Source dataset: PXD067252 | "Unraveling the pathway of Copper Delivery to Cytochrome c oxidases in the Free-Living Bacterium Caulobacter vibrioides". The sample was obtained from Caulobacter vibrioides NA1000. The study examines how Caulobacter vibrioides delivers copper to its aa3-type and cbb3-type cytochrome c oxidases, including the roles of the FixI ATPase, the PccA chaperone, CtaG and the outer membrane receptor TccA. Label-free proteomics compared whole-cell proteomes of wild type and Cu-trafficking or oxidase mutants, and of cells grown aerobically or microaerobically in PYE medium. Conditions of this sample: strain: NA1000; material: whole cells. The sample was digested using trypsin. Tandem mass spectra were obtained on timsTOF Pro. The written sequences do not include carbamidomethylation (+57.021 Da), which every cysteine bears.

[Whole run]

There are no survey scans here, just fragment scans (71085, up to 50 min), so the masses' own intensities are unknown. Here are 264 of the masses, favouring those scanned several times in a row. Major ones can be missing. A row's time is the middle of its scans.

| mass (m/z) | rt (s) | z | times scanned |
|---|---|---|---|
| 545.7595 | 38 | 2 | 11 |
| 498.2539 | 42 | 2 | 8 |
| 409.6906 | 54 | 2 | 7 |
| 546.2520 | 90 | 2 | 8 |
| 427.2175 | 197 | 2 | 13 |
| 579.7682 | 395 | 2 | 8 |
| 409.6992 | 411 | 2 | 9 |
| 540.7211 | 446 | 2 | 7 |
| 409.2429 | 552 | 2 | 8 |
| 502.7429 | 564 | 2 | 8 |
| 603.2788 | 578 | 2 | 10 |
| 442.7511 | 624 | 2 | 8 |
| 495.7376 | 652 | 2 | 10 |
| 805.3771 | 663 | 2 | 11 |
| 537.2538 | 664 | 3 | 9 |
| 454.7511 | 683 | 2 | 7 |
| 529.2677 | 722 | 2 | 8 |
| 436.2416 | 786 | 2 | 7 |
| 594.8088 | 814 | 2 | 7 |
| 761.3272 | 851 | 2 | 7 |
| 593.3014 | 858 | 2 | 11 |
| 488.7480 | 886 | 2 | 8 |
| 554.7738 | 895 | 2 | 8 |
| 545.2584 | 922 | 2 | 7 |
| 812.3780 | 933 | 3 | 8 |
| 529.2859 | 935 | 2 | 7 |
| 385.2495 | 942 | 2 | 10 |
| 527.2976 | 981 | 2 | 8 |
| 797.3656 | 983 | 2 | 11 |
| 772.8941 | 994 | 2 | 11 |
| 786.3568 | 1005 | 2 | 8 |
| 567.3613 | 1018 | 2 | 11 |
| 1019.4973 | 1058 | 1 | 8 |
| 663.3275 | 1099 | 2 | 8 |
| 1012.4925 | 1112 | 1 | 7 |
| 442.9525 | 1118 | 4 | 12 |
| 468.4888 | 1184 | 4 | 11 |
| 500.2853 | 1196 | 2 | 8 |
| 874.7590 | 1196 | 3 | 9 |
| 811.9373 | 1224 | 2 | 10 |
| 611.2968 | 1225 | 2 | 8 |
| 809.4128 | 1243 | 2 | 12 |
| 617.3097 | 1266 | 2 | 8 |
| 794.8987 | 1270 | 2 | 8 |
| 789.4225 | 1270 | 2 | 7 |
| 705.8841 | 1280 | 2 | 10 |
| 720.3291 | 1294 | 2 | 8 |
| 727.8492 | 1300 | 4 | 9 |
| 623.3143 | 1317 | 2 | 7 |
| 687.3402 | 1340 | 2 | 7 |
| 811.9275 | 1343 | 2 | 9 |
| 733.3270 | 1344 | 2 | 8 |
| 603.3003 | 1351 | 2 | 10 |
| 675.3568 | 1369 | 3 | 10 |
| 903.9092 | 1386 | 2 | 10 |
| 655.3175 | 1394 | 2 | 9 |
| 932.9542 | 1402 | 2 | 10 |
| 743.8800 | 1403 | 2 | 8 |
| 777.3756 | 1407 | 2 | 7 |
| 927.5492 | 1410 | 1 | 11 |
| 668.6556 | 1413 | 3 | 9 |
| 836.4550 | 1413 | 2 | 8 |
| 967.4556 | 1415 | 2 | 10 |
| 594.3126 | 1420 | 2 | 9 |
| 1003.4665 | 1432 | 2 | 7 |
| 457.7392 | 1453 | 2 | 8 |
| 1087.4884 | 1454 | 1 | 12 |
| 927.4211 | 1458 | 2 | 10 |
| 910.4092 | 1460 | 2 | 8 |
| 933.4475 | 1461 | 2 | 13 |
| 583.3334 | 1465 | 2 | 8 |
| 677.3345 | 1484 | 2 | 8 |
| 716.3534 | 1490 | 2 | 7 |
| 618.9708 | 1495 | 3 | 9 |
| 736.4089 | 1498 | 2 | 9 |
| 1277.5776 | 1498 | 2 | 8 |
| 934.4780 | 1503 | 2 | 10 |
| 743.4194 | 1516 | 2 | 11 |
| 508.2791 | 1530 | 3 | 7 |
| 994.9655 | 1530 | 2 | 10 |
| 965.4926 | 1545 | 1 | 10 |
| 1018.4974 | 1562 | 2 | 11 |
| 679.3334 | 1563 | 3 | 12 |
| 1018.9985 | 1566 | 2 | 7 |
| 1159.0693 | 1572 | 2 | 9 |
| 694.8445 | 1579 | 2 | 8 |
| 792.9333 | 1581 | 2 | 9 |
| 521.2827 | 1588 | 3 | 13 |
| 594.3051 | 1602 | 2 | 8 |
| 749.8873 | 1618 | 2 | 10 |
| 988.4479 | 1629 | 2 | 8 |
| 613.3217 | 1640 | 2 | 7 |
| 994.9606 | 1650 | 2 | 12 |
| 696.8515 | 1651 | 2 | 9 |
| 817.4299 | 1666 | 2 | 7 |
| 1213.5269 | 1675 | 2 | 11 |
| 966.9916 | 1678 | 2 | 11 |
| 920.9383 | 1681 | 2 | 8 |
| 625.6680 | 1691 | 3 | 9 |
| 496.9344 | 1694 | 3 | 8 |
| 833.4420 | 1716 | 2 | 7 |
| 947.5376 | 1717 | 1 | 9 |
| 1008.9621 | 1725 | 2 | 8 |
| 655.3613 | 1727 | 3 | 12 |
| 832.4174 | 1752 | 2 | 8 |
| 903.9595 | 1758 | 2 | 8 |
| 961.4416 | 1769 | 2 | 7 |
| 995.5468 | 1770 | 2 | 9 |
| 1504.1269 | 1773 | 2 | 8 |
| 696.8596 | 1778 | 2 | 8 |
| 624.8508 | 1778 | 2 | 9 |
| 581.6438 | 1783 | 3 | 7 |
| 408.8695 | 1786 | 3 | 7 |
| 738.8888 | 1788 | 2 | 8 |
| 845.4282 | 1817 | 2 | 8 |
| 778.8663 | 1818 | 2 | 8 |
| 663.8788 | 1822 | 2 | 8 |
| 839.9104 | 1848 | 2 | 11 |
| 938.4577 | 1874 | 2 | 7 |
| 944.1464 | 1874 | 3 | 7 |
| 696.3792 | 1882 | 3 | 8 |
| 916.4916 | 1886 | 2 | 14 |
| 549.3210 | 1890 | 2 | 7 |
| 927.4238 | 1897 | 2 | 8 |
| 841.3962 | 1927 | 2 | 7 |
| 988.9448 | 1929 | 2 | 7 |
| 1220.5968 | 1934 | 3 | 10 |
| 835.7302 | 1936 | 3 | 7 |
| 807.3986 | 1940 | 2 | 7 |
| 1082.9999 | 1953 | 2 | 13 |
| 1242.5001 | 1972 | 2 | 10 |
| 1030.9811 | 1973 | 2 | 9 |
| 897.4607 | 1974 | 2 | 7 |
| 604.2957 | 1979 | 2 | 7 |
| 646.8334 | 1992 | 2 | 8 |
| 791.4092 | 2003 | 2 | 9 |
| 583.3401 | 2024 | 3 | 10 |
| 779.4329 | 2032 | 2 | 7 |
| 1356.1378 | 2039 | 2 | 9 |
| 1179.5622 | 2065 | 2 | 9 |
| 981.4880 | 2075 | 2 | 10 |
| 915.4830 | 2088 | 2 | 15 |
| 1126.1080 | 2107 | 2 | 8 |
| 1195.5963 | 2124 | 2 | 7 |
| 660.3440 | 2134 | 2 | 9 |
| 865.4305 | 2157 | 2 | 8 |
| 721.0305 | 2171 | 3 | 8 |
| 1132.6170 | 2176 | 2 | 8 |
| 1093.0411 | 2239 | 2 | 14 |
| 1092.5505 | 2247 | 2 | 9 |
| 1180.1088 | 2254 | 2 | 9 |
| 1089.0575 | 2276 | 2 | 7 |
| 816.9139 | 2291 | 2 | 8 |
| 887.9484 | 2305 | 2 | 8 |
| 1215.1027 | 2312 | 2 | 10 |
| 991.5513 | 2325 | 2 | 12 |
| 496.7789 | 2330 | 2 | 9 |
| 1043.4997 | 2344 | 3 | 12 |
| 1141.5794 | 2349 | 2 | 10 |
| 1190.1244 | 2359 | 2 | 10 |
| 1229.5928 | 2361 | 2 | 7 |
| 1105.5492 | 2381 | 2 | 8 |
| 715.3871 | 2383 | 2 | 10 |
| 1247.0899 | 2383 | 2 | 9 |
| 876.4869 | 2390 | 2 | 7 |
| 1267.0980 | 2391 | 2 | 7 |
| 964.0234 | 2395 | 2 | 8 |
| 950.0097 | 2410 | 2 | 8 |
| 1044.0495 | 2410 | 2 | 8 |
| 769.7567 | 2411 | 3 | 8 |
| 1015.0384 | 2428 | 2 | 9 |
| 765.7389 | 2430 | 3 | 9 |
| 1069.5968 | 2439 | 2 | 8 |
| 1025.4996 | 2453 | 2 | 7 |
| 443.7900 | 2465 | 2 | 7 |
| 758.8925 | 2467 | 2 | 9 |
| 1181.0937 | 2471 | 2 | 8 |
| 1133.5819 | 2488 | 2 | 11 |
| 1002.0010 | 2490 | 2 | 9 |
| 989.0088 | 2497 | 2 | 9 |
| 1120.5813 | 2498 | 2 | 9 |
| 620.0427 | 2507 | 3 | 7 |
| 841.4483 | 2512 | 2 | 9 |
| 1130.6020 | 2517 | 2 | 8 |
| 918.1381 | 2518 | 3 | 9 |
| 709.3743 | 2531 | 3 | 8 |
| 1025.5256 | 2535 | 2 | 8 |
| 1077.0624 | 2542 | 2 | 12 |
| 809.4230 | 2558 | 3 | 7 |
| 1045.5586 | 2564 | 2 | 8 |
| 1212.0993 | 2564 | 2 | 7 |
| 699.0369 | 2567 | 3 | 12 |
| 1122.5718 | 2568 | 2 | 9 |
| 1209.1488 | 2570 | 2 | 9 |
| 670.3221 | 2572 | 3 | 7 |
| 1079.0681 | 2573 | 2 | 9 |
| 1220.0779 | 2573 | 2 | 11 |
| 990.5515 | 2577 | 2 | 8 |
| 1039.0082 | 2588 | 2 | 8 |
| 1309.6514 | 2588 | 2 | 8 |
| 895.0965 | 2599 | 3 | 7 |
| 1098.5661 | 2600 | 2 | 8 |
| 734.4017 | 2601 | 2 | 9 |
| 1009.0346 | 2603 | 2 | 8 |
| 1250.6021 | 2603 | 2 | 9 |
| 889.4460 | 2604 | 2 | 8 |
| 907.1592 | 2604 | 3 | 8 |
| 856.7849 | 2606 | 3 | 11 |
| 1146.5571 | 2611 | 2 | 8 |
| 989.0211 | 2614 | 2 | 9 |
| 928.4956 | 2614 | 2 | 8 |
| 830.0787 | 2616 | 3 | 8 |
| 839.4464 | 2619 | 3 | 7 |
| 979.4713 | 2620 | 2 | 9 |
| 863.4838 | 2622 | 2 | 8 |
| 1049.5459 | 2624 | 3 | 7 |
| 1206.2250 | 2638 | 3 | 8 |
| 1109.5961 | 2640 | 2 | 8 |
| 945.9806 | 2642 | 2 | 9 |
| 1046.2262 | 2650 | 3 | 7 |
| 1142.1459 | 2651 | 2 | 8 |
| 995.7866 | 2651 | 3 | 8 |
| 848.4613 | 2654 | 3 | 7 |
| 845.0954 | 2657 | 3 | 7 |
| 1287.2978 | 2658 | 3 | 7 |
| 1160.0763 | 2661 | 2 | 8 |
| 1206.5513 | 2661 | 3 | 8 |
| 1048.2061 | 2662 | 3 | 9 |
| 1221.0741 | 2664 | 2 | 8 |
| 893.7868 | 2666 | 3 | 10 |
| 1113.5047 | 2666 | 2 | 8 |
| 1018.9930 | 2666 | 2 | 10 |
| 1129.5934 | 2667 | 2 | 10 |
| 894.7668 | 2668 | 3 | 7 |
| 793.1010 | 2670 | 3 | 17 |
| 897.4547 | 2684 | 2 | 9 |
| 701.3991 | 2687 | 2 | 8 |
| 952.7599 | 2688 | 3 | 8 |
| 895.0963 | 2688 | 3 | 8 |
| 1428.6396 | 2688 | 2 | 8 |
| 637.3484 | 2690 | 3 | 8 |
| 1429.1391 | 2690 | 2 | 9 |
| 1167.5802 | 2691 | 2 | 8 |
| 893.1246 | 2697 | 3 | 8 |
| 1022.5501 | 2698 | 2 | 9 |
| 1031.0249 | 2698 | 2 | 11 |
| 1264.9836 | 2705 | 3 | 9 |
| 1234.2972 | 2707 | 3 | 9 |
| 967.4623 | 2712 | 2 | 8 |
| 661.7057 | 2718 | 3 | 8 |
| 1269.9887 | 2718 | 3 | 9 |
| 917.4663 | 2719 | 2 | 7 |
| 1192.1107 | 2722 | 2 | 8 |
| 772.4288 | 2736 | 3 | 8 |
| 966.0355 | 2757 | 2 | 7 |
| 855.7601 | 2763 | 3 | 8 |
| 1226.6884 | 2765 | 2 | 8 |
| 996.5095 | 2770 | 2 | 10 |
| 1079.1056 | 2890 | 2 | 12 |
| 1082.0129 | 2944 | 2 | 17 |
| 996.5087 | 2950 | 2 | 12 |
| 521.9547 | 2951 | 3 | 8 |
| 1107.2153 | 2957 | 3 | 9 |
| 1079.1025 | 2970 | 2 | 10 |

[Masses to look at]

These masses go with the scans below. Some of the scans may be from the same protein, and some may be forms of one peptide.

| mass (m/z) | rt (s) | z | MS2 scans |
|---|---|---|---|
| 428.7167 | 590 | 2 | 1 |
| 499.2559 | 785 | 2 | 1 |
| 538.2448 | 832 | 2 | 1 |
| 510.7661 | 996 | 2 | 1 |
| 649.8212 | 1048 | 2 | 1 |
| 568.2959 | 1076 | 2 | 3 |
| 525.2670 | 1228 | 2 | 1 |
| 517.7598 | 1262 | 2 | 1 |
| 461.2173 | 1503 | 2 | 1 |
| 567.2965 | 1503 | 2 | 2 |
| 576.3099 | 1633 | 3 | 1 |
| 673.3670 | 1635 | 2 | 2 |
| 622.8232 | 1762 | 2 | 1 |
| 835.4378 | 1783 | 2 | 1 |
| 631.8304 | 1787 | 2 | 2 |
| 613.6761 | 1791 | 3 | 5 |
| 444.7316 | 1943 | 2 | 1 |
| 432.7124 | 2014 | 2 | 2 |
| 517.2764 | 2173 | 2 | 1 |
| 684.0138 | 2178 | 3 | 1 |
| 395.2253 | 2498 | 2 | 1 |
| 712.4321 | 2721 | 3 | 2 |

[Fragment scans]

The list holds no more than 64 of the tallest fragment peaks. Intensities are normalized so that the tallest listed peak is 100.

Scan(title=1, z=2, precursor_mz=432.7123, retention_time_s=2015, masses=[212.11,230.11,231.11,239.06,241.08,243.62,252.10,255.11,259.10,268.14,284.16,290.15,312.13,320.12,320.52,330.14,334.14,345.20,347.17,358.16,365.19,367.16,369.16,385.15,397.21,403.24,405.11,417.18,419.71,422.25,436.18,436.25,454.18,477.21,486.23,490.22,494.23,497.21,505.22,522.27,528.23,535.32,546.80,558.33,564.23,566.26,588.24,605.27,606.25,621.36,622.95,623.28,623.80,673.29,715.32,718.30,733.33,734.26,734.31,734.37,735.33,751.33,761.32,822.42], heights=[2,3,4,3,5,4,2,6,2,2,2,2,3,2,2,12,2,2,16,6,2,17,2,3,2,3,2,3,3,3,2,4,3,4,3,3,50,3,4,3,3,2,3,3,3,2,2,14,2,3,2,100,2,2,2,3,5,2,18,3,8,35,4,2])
Call: LQEFGDR (0.99)
From: Pyruvate dehydrogenase E1 component subunit beta (CCNA_01800, A0A0H3C950)
Peak labels:
290.15 → y2
320.12 → int FGD
330.14 → y3-NH3
334.14 → int EFG
347.17 → y3
367.16 → y6-H2O++
494.23 → y4
605.27 → y5-H2O
606.25 → y5-NH3
623.28 → y5
733.33 → y6-H2O
734.31 → y6-NH3
751.33 → y6

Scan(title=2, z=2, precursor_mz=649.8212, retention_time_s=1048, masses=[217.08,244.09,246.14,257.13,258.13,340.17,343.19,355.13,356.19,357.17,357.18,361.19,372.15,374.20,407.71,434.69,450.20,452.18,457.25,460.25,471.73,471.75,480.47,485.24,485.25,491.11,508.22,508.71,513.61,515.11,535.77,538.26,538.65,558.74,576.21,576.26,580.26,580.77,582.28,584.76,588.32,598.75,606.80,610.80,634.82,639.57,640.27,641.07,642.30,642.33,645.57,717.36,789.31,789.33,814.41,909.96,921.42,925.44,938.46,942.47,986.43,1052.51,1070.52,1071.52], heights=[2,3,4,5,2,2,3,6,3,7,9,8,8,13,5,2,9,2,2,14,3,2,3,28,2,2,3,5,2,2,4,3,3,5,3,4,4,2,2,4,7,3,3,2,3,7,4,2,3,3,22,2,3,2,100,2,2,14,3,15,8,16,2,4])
Call: LDQQPEQVEGR (0.99)
From: Thiamine-monophosphate kinase (thiL, Q9A8J2)
Peak labels:
244.09 → int DQ
357.18 → b3
361.19 → y3
372.15 → int DQQ
407.71 → y7++
457.25 → a4
460.25 → y4
471.73 → y8++
485.24 → b4
535.77 → y9++
582.28 → b5
584.76 → y10-NH3++
588.32 → y5
717.36 → y6
814.41 → y7
921.42 → b8-NH3
925.44 → y8-NH3
938.46 → b8
942.47 → y8
1052.51 → y9-H2O
1070.52 → y9

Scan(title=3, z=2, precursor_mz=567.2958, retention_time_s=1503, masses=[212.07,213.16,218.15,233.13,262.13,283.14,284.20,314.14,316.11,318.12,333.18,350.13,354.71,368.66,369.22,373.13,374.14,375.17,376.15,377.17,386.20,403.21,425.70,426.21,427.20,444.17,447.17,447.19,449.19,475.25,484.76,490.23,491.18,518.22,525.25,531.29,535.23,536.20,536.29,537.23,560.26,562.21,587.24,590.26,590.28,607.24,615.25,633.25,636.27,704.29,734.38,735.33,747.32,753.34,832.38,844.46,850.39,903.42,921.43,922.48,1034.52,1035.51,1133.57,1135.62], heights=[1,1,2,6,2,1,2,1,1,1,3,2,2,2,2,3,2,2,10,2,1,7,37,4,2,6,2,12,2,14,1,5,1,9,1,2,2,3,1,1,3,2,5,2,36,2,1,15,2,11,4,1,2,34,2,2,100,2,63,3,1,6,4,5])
Call: VIAPYDAADAK (0.99)
From: Pyruvate dehydrogenase E1 component subunit beta (CCNA_01800, A0A0H3C950)
Peak labels:
213.16 → b2
218.15 → y2
284.20 → b3
333.18 → y3
368.66 → y7-NH3++
373.13 → int DAAD
376.15 → int PYD
377.17 → y7++
386.20 → y4-H2O
425.70 → y8++
447.19 → int APYD
475.25 → y5
590.28 → y6
633.25 → int PYDAAD
735.33 → y7-H2O
753.34 → y7
832.38 → y8-H2O
850.39 → y8
903.42 → y9-H2O
921.43 → y9
1034.52 → y10

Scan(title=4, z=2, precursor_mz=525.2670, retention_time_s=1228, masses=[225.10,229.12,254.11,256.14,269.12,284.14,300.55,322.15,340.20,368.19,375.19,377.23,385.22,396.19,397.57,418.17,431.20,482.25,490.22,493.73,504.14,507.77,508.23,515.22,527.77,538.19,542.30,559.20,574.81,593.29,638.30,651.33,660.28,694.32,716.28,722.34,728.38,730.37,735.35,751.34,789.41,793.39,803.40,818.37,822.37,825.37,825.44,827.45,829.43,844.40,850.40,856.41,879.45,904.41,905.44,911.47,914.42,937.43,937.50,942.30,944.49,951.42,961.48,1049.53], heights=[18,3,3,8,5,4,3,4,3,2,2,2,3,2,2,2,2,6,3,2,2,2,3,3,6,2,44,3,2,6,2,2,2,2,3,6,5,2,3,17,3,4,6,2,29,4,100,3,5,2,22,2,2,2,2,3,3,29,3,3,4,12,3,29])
Call: SHPWPGNVR (0.90)
From: DNA-binding transcriptional regulator NtrC (ntrC, A0A0H3C8A1)
Peak labels:
225.10 → b2
269.12 → int PGN
322.15 → b3
368.19 → int PGNV
490.22 → b4-H2O
508.23 → b4
542.30 → y5
728.38 → y6
825.44 → y7
1049.53 → parent
Probably co-isolated: VEAGGFDEAR, 2+, precursor 525.75. Ions: b2 229.12, y6 694.32, y7 751.34, y8 822.37, y9 951.42

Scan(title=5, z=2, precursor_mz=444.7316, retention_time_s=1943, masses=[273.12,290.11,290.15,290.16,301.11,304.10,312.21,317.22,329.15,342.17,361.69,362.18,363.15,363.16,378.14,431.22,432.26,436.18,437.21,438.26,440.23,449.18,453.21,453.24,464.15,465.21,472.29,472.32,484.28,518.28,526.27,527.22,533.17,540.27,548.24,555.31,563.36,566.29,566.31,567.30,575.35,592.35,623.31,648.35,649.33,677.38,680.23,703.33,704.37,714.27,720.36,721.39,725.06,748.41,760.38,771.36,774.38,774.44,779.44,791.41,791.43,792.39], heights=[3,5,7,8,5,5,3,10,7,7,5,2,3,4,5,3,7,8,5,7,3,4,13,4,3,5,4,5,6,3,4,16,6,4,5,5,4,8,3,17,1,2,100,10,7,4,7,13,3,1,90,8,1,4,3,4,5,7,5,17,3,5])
Call: PAPGLYDR (0.99)
From: DNA-binding transcriptional regulator NtrC (ntrC, A0A0H3C8A1)
Peak labels:
273.12 → y2-NH3
290.15 → y2
436.18 → y3-NH3
453.21 → y3
566.29 → y4
623.31 → y5
703.33 → y6-NH3
720.36 → y6
774.38 → y7-NH3
791.41 → y7

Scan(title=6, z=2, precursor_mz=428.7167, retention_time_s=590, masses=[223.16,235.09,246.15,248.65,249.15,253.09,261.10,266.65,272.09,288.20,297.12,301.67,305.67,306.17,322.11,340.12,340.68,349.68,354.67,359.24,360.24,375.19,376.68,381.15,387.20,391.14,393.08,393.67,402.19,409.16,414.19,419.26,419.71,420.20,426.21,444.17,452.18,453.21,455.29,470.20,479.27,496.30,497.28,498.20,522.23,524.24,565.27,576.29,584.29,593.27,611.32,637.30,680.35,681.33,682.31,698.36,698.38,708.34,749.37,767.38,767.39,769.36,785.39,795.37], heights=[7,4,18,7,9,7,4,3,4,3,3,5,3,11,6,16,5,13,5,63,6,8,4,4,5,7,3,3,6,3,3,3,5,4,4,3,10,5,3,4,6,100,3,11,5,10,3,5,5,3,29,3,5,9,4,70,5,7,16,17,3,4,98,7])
Call: ASSDHLAR (0.99)
From: dTDP-glucose 4,6-dehydratase (rfbB, A0A0H3CDX1)
Peak labels:
246.15 → y2
248.65 → y4++
253.09 → int DH
306.17 → y5++
322.11 → int SDH-H2O
340.12 → int SDH
340.68 → y6-H2O++
349.68 → y6++
359.24 → y3
419.71 → parent-H2O++
420.20 → parent-NH3++
453.21 → int SDHL
470.20 → a5
479.27 → y4-NH3
496.30 → y4
498.20 → b5
593.27 → b6-H2O
611.32 → y5
680.35 → y6-H2O
681.33 → y6-NH3
682.31 → b7
698.36 → y6
767.38 → y7-H2O
785.39 → y7

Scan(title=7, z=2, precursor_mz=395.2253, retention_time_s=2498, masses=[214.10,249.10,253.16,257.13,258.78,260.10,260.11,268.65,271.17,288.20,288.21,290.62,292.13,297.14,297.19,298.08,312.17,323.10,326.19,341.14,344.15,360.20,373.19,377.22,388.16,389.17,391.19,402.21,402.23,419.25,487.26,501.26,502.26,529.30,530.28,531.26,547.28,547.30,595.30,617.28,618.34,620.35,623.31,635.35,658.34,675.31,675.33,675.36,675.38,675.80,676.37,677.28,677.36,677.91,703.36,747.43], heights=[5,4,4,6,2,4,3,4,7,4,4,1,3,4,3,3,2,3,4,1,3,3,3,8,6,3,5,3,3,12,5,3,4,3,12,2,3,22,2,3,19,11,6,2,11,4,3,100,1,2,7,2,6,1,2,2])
Call: no reliable match

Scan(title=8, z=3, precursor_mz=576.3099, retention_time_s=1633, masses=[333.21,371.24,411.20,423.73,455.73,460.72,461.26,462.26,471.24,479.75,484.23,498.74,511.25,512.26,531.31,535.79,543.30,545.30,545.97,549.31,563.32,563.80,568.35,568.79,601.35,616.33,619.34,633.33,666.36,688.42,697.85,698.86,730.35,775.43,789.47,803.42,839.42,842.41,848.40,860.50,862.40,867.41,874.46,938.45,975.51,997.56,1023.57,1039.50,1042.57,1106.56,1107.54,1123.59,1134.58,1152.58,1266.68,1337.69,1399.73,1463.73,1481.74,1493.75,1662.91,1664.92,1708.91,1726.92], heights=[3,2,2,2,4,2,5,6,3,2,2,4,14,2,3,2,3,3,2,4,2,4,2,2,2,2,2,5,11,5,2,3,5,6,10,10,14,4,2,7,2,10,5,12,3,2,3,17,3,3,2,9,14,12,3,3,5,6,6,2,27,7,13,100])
Call: TIRPM(ox)DHATILESVK (0.99)
From: Pyruvate dehydrogenase E1 component subunit beta (CCNA_01800, A0A0H3C950)
Peak labels:
333.21 → y3
371.24 → b3
460.72 → b8-H2O++
462.26 → y4
511.25 → b9-H2O++
633.33 → b11++
666.36 → b6-CH4SO
688.42 → y6
697.85 → b12++
730.35 → b6
789.47 → y7
803.42 → b7-CH4SO
839.42 → a7
860.50 → y8
867.41 → b7
874.46 → b8-CH4SO
938.45 → b8
997.56 → y9
1039.50 → b9
1134.58 → b10-H2O
1152.58 → b10
1463.73 → b13-H2O
1481.74 → b13
1726.92 → parent

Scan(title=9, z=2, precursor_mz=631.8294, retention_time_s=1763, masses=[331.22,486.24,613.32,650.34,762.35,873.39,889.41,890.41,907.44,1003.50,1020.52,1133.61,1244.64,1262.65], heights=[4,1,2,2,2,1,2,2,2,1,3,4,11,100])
Call: ELLQEFGDRR (0.99)
From: Pyruvate dehydrogenase E1 component subunit beta (CCNA_01800, A0A0H3C950)
Peak labels:
331.22 → y2
486.24 → y4-NH3
613.32 → b5
650.34 → y5
762.35 → y6-NH3
890.41 → y7-NH3
907.44 → y7
1003.50 → y8-NH3
1020.52 → y8
1133.61 → y9
1262.65 → parent

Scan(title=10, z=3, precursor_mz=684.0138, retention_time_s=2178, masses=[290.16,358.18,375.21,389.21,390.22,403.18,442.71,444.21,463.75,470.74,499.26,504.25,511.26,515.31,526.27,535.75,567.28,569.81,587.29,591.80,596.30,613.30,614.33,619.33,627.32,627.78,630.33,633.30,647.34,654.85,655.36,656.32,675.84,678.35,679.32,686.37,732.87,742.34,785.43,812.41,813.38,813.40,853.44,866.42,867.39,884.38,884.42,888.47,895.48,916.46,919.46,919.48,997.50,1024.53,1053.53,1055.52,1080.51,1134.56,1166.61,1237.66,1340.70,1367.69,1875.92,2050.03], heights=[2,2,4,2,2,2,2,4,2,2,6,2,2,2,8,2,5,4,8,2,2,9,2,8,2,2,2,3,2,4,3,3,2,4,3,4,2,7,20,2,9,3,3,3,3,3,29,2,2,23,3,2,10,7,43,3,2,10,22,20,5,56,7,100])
Call: AFRPDVVMHLAAESHVDR (0.99)
From: dTDP-glucose 4,6-dehydratase (rfbB, A0A0H3CDX1)
Peak labels:
358.18 → b3-NH3
375.21 → b3
389.21 → y3
442.71 → y8++
499.26 → y9++
526.27 → y4
587.29 → b5
613.30 → y5
619.33 → b11++
633.30 → y11++
654.85 → b12++
678.35 → parent-NH3+++
679.32 → int PDVVMH
686.37 → b6
742.34 → y6
785.43 → b7
813.38 → y7
866.42 → y8-H2O
867.39 → y8-NH3
884.42 → y8
888.47 → a8
916.46 → b8
997.50 → y9
1053.53 → b9
1134.56 → y10
1166.61 → b10
1237.66 → b11
1875.92 → b17
2050.03 → parent

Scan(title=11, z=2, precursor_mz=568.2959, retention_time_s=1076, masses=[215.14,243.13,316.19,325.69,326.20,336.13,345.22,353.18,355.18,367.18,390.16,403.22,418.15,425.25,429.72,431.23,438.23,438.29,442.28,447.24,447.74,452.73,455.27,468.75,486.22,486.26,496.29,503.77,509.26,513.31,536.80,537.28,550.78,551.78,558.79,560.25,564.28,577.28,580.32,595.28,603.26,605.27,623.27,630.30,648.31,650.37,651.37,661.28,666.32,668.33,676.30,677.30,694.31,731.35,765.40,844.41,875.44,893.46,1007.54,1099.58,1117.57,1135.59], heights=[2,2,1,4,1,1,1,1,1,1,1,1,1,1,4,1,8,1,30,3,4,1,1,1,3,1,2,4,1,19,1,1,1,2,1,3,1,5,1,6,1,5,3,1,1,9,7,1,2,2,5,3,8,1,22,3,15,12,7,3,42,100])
Call: ELQDHAPAVR (0.99)
From: DNA-binding transcriptional regulator NtrC (ntrC, A0A0H3C8A1)
Peak labels:
215.14 → a2
243.13 → b2
325.69 → y6++
345.22 → y3
353.18 → b3-H2O
425.25 → y4-NH3
438.23 → y8-H2O++
442.28 → y4
447.24 → y8++
486.22 → b4
496.29 → y5-NH3
503.77 → y9++
513.31 → y5
595.28 → a5
605.27 → b5-H2O
623.27 → b5
650.37 → y6
666.32 → a6
676.30 → b6-H2O
677.30 → b6-NH3
694.31 → b6
765.40 → y7
875.44 → y8-H2O
893.46 → y8
1135.59 → parent

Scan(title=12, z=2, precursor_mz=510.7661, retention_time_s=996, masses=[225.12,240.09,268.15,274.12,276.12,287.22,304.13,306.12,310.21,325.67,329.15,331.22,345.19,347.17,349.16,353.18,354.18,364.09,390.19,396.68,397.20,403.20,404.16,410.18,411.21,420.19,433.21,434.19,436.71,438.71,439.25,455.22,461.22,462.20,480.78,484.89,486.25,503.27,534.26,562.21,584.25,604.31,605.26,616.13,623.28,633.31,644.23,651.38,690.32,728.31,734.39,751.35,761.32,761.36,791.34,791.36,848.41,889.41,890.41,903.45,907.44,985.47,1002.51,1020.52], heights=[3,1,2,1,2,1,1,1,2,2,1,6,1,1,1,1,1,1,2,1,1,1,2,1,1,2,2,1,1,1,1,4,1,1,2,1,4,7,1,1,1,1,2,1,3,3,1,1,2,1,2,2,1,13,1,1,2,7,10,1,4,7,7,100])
Call: LQEFGDRR (0.99)
From: Pyruvate dehydrogenase E1 component subunit beta (CCNA_01800, A0A0H3C950)
Peak labels:
225.12 → b2-NH3
325.67 → y5++
329.15 → int GDR
331.22 → y2
353.18 → b3-H2O
390.19 → y6++
462.20 → int QEFG
486.25 → y4-NH3
503.27 → y4
633.31 → y5-NH3
761.36 → y6-H2O
890.41 → y7-NH3
907.44 → y7
1020.52 → parent

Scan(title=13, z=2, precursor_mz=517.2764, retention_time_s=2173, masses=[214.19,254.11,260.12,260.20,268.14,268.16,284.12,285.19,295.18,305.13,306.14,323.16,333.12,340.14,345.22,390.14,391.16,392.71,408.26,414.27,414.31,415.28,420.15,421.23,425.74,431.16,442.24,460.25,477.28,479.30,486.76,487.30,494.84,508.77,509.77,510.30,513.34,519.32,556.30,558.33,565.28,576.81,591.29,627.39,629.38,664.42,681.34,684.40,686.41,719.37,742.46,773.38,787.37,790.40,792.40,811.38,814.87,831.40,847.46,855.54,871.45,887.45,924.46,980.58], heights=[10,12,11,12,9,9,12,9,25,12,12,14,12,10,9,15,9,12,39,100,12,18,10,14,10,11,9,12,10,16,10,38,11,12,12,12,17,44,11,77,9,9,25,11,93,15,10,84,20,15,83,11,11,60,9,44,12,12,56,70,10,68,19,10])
Call: WYGNVPGLK (0.99)
From: Pyruvate dehydrogenase E1 component subunit beta (CCNA_01800, A0A0H3C950)
Peak labels:
260.20 → y2
414.27 → y4
508.77 → parent-NH3++
513.34 → y5
627.39 → y6
684.40 → y7
847.46 → y8
887.45 → b8

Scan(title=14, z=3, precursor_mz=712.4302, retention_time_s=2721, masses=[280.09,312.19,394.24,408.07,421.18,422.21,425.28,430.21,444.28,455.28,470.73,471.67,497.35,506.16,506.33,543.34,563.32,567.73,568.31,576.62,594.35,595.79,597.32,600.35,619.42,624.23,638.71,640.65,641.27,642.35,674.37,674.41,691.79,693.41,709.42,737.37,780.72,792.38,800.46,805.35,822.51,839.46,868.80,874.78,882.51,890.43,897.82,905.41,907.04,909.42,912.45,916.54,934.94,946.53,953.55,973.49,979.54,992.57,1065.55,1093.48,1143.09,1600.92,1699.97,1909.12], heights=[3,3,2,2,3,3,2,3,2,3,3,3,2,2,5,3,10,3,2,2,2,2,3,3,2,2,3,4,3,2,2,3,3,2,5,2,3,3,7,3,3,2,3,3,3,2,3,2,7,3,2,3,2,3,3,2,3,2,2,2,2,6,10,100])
Call: LIPLVTLNALEGKPLPVYGK (0.60); alternatively anything else (0.40)
From: dTDP-glucose 4,6-dehydratase (rfbB, A0A0H3CDX1), if the peptide is right
Peak labels:
563.32 → y5
619.42 → b6-H2O
800.46 → y15++
946.53 → y18-NH3++
1909.12 → y18

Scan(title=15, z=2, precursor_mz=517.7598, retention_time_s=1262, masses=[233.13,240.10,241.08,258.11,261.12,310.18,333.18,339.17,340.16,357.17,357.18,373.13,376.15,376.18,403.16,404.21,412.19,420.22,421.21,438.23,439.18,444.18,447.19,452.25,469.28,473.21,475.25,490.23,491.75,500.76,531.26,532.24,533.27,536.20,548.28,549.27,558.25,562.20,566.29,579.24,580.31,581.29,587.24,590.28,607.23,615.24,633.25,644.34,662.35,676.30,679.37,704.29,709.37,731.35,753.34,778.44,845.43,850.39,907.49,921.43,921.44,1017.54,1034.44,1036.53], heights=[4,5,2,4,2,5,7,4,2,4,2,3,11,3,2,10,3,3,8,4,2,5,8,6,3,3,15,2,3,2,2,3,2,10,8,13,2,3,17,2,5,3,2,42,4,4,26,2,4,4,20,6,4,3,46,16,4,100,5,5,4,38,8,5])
Compared with scan 3, this peptide measures about 99.07 Da lighter. The peaks in common include that scan's y3, y5, y6, y7, y8 and y9.
Call: IAPYDAADAK (0.99)
From: Pyruvate dehydrogenase E1 component subunit beta (CCNA_01800, A0A0H3C950)
Peak labels:
258.11 → int DAA
261.12 → int PY
333.18 → y3
373.13 → int DAAD
376.15 → int PYD
404.21 → y4
447.19 → int APYD
475.25 → y5
590.28 → y6
633.25 → int PYDAAD
753.34 → y7
850.39 → y8
921.43 → y9

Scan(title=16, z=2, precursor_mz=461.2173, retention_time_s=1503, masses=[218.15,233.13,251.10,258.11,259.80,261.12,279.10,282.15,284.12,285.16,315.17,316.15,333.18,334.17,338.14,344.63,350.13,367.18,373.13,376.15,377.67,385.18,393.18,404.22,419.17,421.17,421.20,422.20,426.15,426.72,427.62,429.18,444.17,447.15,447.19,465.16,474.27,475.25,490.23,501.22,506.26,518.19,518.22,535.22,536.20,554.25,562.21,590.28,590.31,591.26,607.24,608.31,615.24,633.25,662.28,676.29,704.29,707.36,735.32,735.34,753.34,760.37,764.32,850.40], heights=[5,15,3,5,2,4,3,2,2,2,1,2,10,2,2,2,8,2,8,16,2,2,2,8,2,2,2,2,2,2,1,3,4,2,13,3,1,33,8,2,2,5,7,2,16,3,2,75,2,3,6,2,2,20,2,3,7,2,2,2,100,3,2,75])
Relative to scan 15, this peptide measures about 113.09 Da lighter. Shared peaks include scan 15's y3, y4, y5, y6, y7 and y8.
Call: APYDAADAK (0.99)
From: Pyruvate dehydrogenase E1 component subunit beta (CCNA_01800, A0A0H3C950)
Peak labels:
218.15 → y2
251.10 → int YD-CO
258.11 → int DAA
279.10 → int YD
315.17 → y3-H2O
316.15 → y3-NH3
333.18 → y3
350.13 → int YDA
373.13 → int DAAD
376.15 → int PYD
404.22 → y4
429.18 → b4-H2O
447.19 → b4
475.25 → y5
490.23 → a5
518.22 → b5
590.28 → y6
633.25 → int PYDAAD
676.29 → a7
704.29 → b7
735.34 → y7-H2O
753.34 → y7
850.40 → y8

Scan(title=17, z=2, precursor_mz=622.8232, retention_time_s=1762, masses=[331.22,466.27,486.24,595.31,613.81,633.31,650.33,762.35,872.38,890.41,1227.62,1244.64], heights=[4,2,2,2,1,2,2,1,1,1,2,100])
Call: (pyro)-ELLQEFGDRR (0.40); alternatively anything else (0.60)
From: Pyruvate dehydrogenase E1 component subunit beta (CCNA_01800, A0A0H3C950), if the peptide is right
Peak labels:
331.22 → y2
466.27 → b4
486.24 → y4-NH3
595.31 → b5
613.81 → parent-H2O++
633.31 → y5-NH3
650.33 → y5
762.35 → y6-NH3
890.41 → y7-NH3
1244.64 → parent

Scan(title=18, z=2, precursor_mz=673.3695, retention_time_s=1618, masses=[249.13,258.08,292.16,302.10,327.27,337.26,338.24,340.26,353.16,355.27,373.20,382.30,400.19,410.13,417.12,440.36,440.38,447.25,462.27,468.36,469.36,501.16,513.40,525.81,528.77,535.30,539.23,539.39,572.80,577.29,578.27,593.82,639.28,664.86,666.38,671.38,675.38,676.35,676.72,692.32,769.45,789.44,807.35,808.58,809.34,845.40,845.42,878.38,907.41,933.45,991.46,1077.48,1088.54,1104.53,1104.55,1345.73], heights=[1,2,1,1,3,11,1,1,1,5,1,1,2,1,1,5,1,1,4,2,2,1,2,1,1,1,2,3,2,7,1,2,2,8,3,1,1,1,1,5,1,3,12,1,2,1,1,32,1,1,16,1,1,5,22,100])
Call: KILIADDDSSIR (0.99)
From: DNA-binding transcriptional regulator NtrC (ntrC, A0A0H3C8A1)
Peak labels:
302.10 → int ADD
337.26 → b3-H2O
338.24 → b3-NH3
355.27 → b3
440.36 → a4
462.27 → y4
468.36 → b4
539.39 → b5
577.29 → y5
664.86 → parent-NH3++
692.32 → y6
769.45 → b7
807.35 → y7
878.38 → y8
991.46 → y9
1104.55 → y10
1345.73 → parent

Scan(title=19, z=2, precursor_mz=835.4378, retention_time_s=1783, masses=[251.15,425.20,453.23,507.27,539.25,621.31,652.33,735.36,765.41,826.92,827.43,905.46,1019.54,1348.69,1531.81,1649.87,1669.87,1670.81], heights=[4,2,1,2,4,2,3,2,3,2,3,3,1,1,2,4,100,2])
Call: HLAGQNNVAILNYDK (0.99)
From: dTDP-glucose 4,6-dehydratase (rfbB, A0A0H3CDX1)
Peak labels:
251.15 → b2
425.20 → y3
453.23 → b9++
507.27 → b5
539.25 → y4
621.31 → b6
652.33 → y5
735.36 → b7
765.41 → y6
826.92 → parent-NH3++
827.43 → parent-NH3++ M+1
905.46 → b9
1348.69 → y12
1669.87 → parent

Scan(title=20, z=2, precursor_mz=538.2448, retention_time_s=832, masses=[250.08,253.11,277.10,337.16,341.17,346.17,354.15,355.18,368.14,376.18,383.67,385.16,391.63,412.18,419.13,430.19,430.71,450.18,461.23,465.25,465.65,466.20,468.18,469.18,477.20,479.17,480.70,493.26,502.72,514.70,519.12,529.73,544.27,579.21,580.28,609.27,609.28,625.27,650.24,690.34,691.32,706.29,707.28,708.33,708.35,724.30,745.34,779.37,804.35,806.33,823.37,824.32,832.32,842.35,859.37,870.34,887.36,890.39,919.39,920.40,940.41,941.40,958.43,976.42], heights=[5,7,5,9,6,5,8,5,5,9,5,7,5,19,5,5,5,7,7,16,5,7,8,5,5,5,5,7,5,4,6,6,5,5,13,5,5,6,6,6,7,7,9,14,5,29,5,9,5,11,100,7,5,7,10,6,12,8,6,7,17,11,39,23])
Call: VGAQHSQDYA (0.99)
From: Pyruvate dehydrogenase E1 component subunit beta (CCNA_01800, A0A0H3C950)
Peak labels:
368.14 → y3
412.18 → b8++
493.26 → b5
529.73 → parent-NH3++
580.28 → b6
690.34 → b7-H2O
691.32 → b7-NH3
708.35 → b7
806.33 → b8-NH3
823.37 → b8
919.39 → y8
920.40 → y8 M+1
976.42 → y9

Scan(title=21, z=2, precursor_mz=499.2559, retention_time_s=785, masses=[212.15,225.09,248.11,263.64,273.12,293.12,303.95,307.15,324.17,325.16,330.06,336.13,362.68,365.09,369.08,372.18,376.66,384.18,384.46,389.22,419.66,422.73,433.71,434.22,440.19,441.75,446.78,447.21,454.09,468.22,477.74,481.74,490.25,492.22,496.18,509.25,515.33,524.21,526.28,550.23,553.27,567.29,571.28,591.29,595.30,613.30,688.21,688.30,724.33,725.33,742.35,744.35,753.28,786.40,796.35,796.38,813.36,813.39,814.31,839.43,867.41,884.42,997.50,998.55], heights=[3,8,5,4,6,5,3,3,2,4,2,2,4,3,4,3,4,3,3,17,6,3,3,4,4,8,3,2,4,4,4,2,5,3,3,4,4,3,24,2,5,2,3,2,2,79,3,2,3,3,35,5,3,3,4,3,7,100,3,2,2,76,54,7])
Relative to scan 10, the neutral mass is about 1052.52 Da lighter. The peaks in common include that scan's y3, y4, y5, y6, y7 and y8.
Call: LAAESHVDR (0.99)
From: dTDP-glucose 4,6-dehydratase (rfbB, A0A0H3CDX1)
Peak labels:
263.64 → y4++
273.12 → y2-NH3
362.68 → y6-H2O++
389.22 → y3
433.71 → y8-H2O++
490.25 → parent-H2O++
509.25 → y4-NH3
526.28 → y4
591.29 → b6-H2O
595.30 → y5-H2O
613.30 → y5
725.33 → y6-NH3
742.35 → y6
796.35 → y7-NH3
813.39 → y7
884.42 → y8
997.50 → parent

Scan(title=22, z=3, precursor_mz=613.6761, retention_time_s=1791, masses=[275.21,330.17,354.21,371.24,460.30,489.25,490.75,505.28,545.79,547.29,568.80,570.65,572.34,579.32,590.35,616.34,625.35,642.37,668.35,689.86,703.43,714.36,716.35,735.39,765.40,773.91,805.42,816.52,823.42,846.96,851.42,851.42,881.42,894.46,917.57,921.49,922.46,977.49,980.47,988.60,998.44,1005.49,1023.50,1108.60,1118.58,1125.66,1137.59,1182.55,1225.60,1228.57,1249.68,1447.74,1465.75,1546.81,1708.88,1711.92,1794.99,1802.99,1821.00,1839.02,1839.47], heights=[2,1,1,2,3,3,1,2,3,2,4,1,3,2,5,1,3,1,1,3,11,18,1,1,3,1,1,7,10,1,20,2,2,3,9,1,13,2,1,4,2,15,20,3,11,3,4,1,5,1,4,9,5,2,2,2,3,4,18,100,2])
Call: TIRPMDHATILESVKK (0.99)
From: Pyruvate dehydrogenase E1 component subunit beta (CCNA_01800, A0A0H3C950)
Peak labels:
275.21 → y2
330.17 → int LES
354.21 → b3-NH3
371.24 → b3
568.80 → b10++
572.34 → y5-H2O
590.35 → y5
616.34 → b11-H2O++
689.86 → b12++
703.43 → y6
714.36 → b6
773.91 → b14-H2O++
816.52 → y7
823.42 → a7
846.96 → b15++
851.42 → b7
894.46 → a8
917.57 → y8
922.46 → b8
988.60 → y9
1005.49 → b9-H2O
1023.50 → b9
1118.58 → b10-H2O
1125.66 → y10
1249.68 → b11
1447.74 → b13-H2O
1465.75 → b13
1546.81 → b14-H2O
1839.02 → parent

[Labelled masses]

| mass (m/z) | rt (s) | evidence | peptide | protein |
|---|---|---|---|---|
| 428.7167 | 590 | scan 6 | ASSDHLAR | rfbB |
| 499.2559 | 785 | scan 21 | LAAESHVDR | rfbB |
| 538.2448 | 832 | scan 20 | VGAQHSQDYA | Pyruvate dehydrogenase E1 component subunit beta (A0A0H3C950) |
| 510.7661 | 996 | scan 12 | LQEFGDRR | Pyruvate dehydrogenase E1 component subunit beta (A0A0H3C950) |
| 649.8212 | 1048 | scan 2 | LDQQPEQVEGR | thiL |
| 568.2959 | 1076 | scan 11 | ELQDHAPAVR | ntrC |
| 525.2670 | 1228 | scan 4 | SHPWPGNVR | ntrC |
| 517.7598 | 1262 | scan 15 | IAPYDAADAK | Pyruvate dehydrogenase E1 component subunit beta (A0A0H3C950) |
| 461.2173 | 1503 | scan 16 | APYDAADAK | Pyruvate dehydrogenase E1 component subunit beta (A0A0H3C950) |
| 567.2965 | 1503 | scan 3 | VIAPYDAADAK | Pyruvate dehydrogenase E1 component subunit beta (A0A0H3C950) |
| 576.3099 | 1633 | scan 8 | TIRPM(ox)DHATILESVK | Pyruvate dehydrogenase E1 component subunit beta (A0A0H3C950) |
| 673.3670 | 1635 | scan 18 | KILIADDDSSIR | ntrC |
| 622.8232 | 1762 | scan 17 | (pyro)-ELLQEFGDRR (only a guess) | Pyruvate dehydrogenase E1 component subunit beta (A0A0H3C950), if the peptide is right |
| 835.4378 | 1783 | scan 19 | HLAGQNNVAILNYDK | rfbB |
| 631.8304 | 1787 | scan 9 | ELLQEFGDRR | Pyruvate dehydrogenase E1 component subunit beta (A0A0H3C950) |
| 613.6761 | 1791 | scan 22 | TIRPMDHATILESVKK | Pyruvate dehydrogenase E1 component subunit beta (A0A0H3C950) |
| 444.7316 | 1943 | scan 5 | PAPGLYDR | ntrC |
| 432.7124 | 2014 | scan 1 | LQEFGDR | Pyruvate dehydrogenase E1 component subunit beta (A0A0H3C950) |
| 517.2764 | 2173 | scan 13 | WYGNVPGLK | Pyruvate dehydrogenase E1 component subunit beta (A0A0H3C950) |
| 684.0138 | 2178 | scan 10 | AFRPDVVMHLAAESHVDR | rfbB |
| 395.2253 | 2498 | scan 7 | unassigned | - |
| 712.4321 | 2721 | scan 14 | LIPLVTLNALEGKPLPVYGK (uncertain) | rfbB, if the peptide is right |

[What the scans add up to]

- Scans 1, 3, 8, 9, 12, 13, 15, 16, 20 and 22: 10 peptides of Pyruvate dehydrogenase E1 component subunit beta (CCNA_01800, A0A0H3C950). These scans cover residues 167-176, 249-258, 260-279 and 362-377 of its 450 residues. Scan 17 may belong here too.
- Scans 4, 5, 11 and 18: 4 peptides of DNA-binding transcriptional regulator NtrC (ntrC, A0A0H3C8A1). These scans cover residues 7-18, 344-352, 378-387 and 415-422 of its 473 residues.
- Scans 6, 10, 19 and 21: 4 peptides of dTDP-glucose 4,6-dehydratase (rfbB, A0A0H3CDX1). These scans cover residues 24-38, 76-93 and 168-175 of its 356 residues. Scan 14 may belong here too.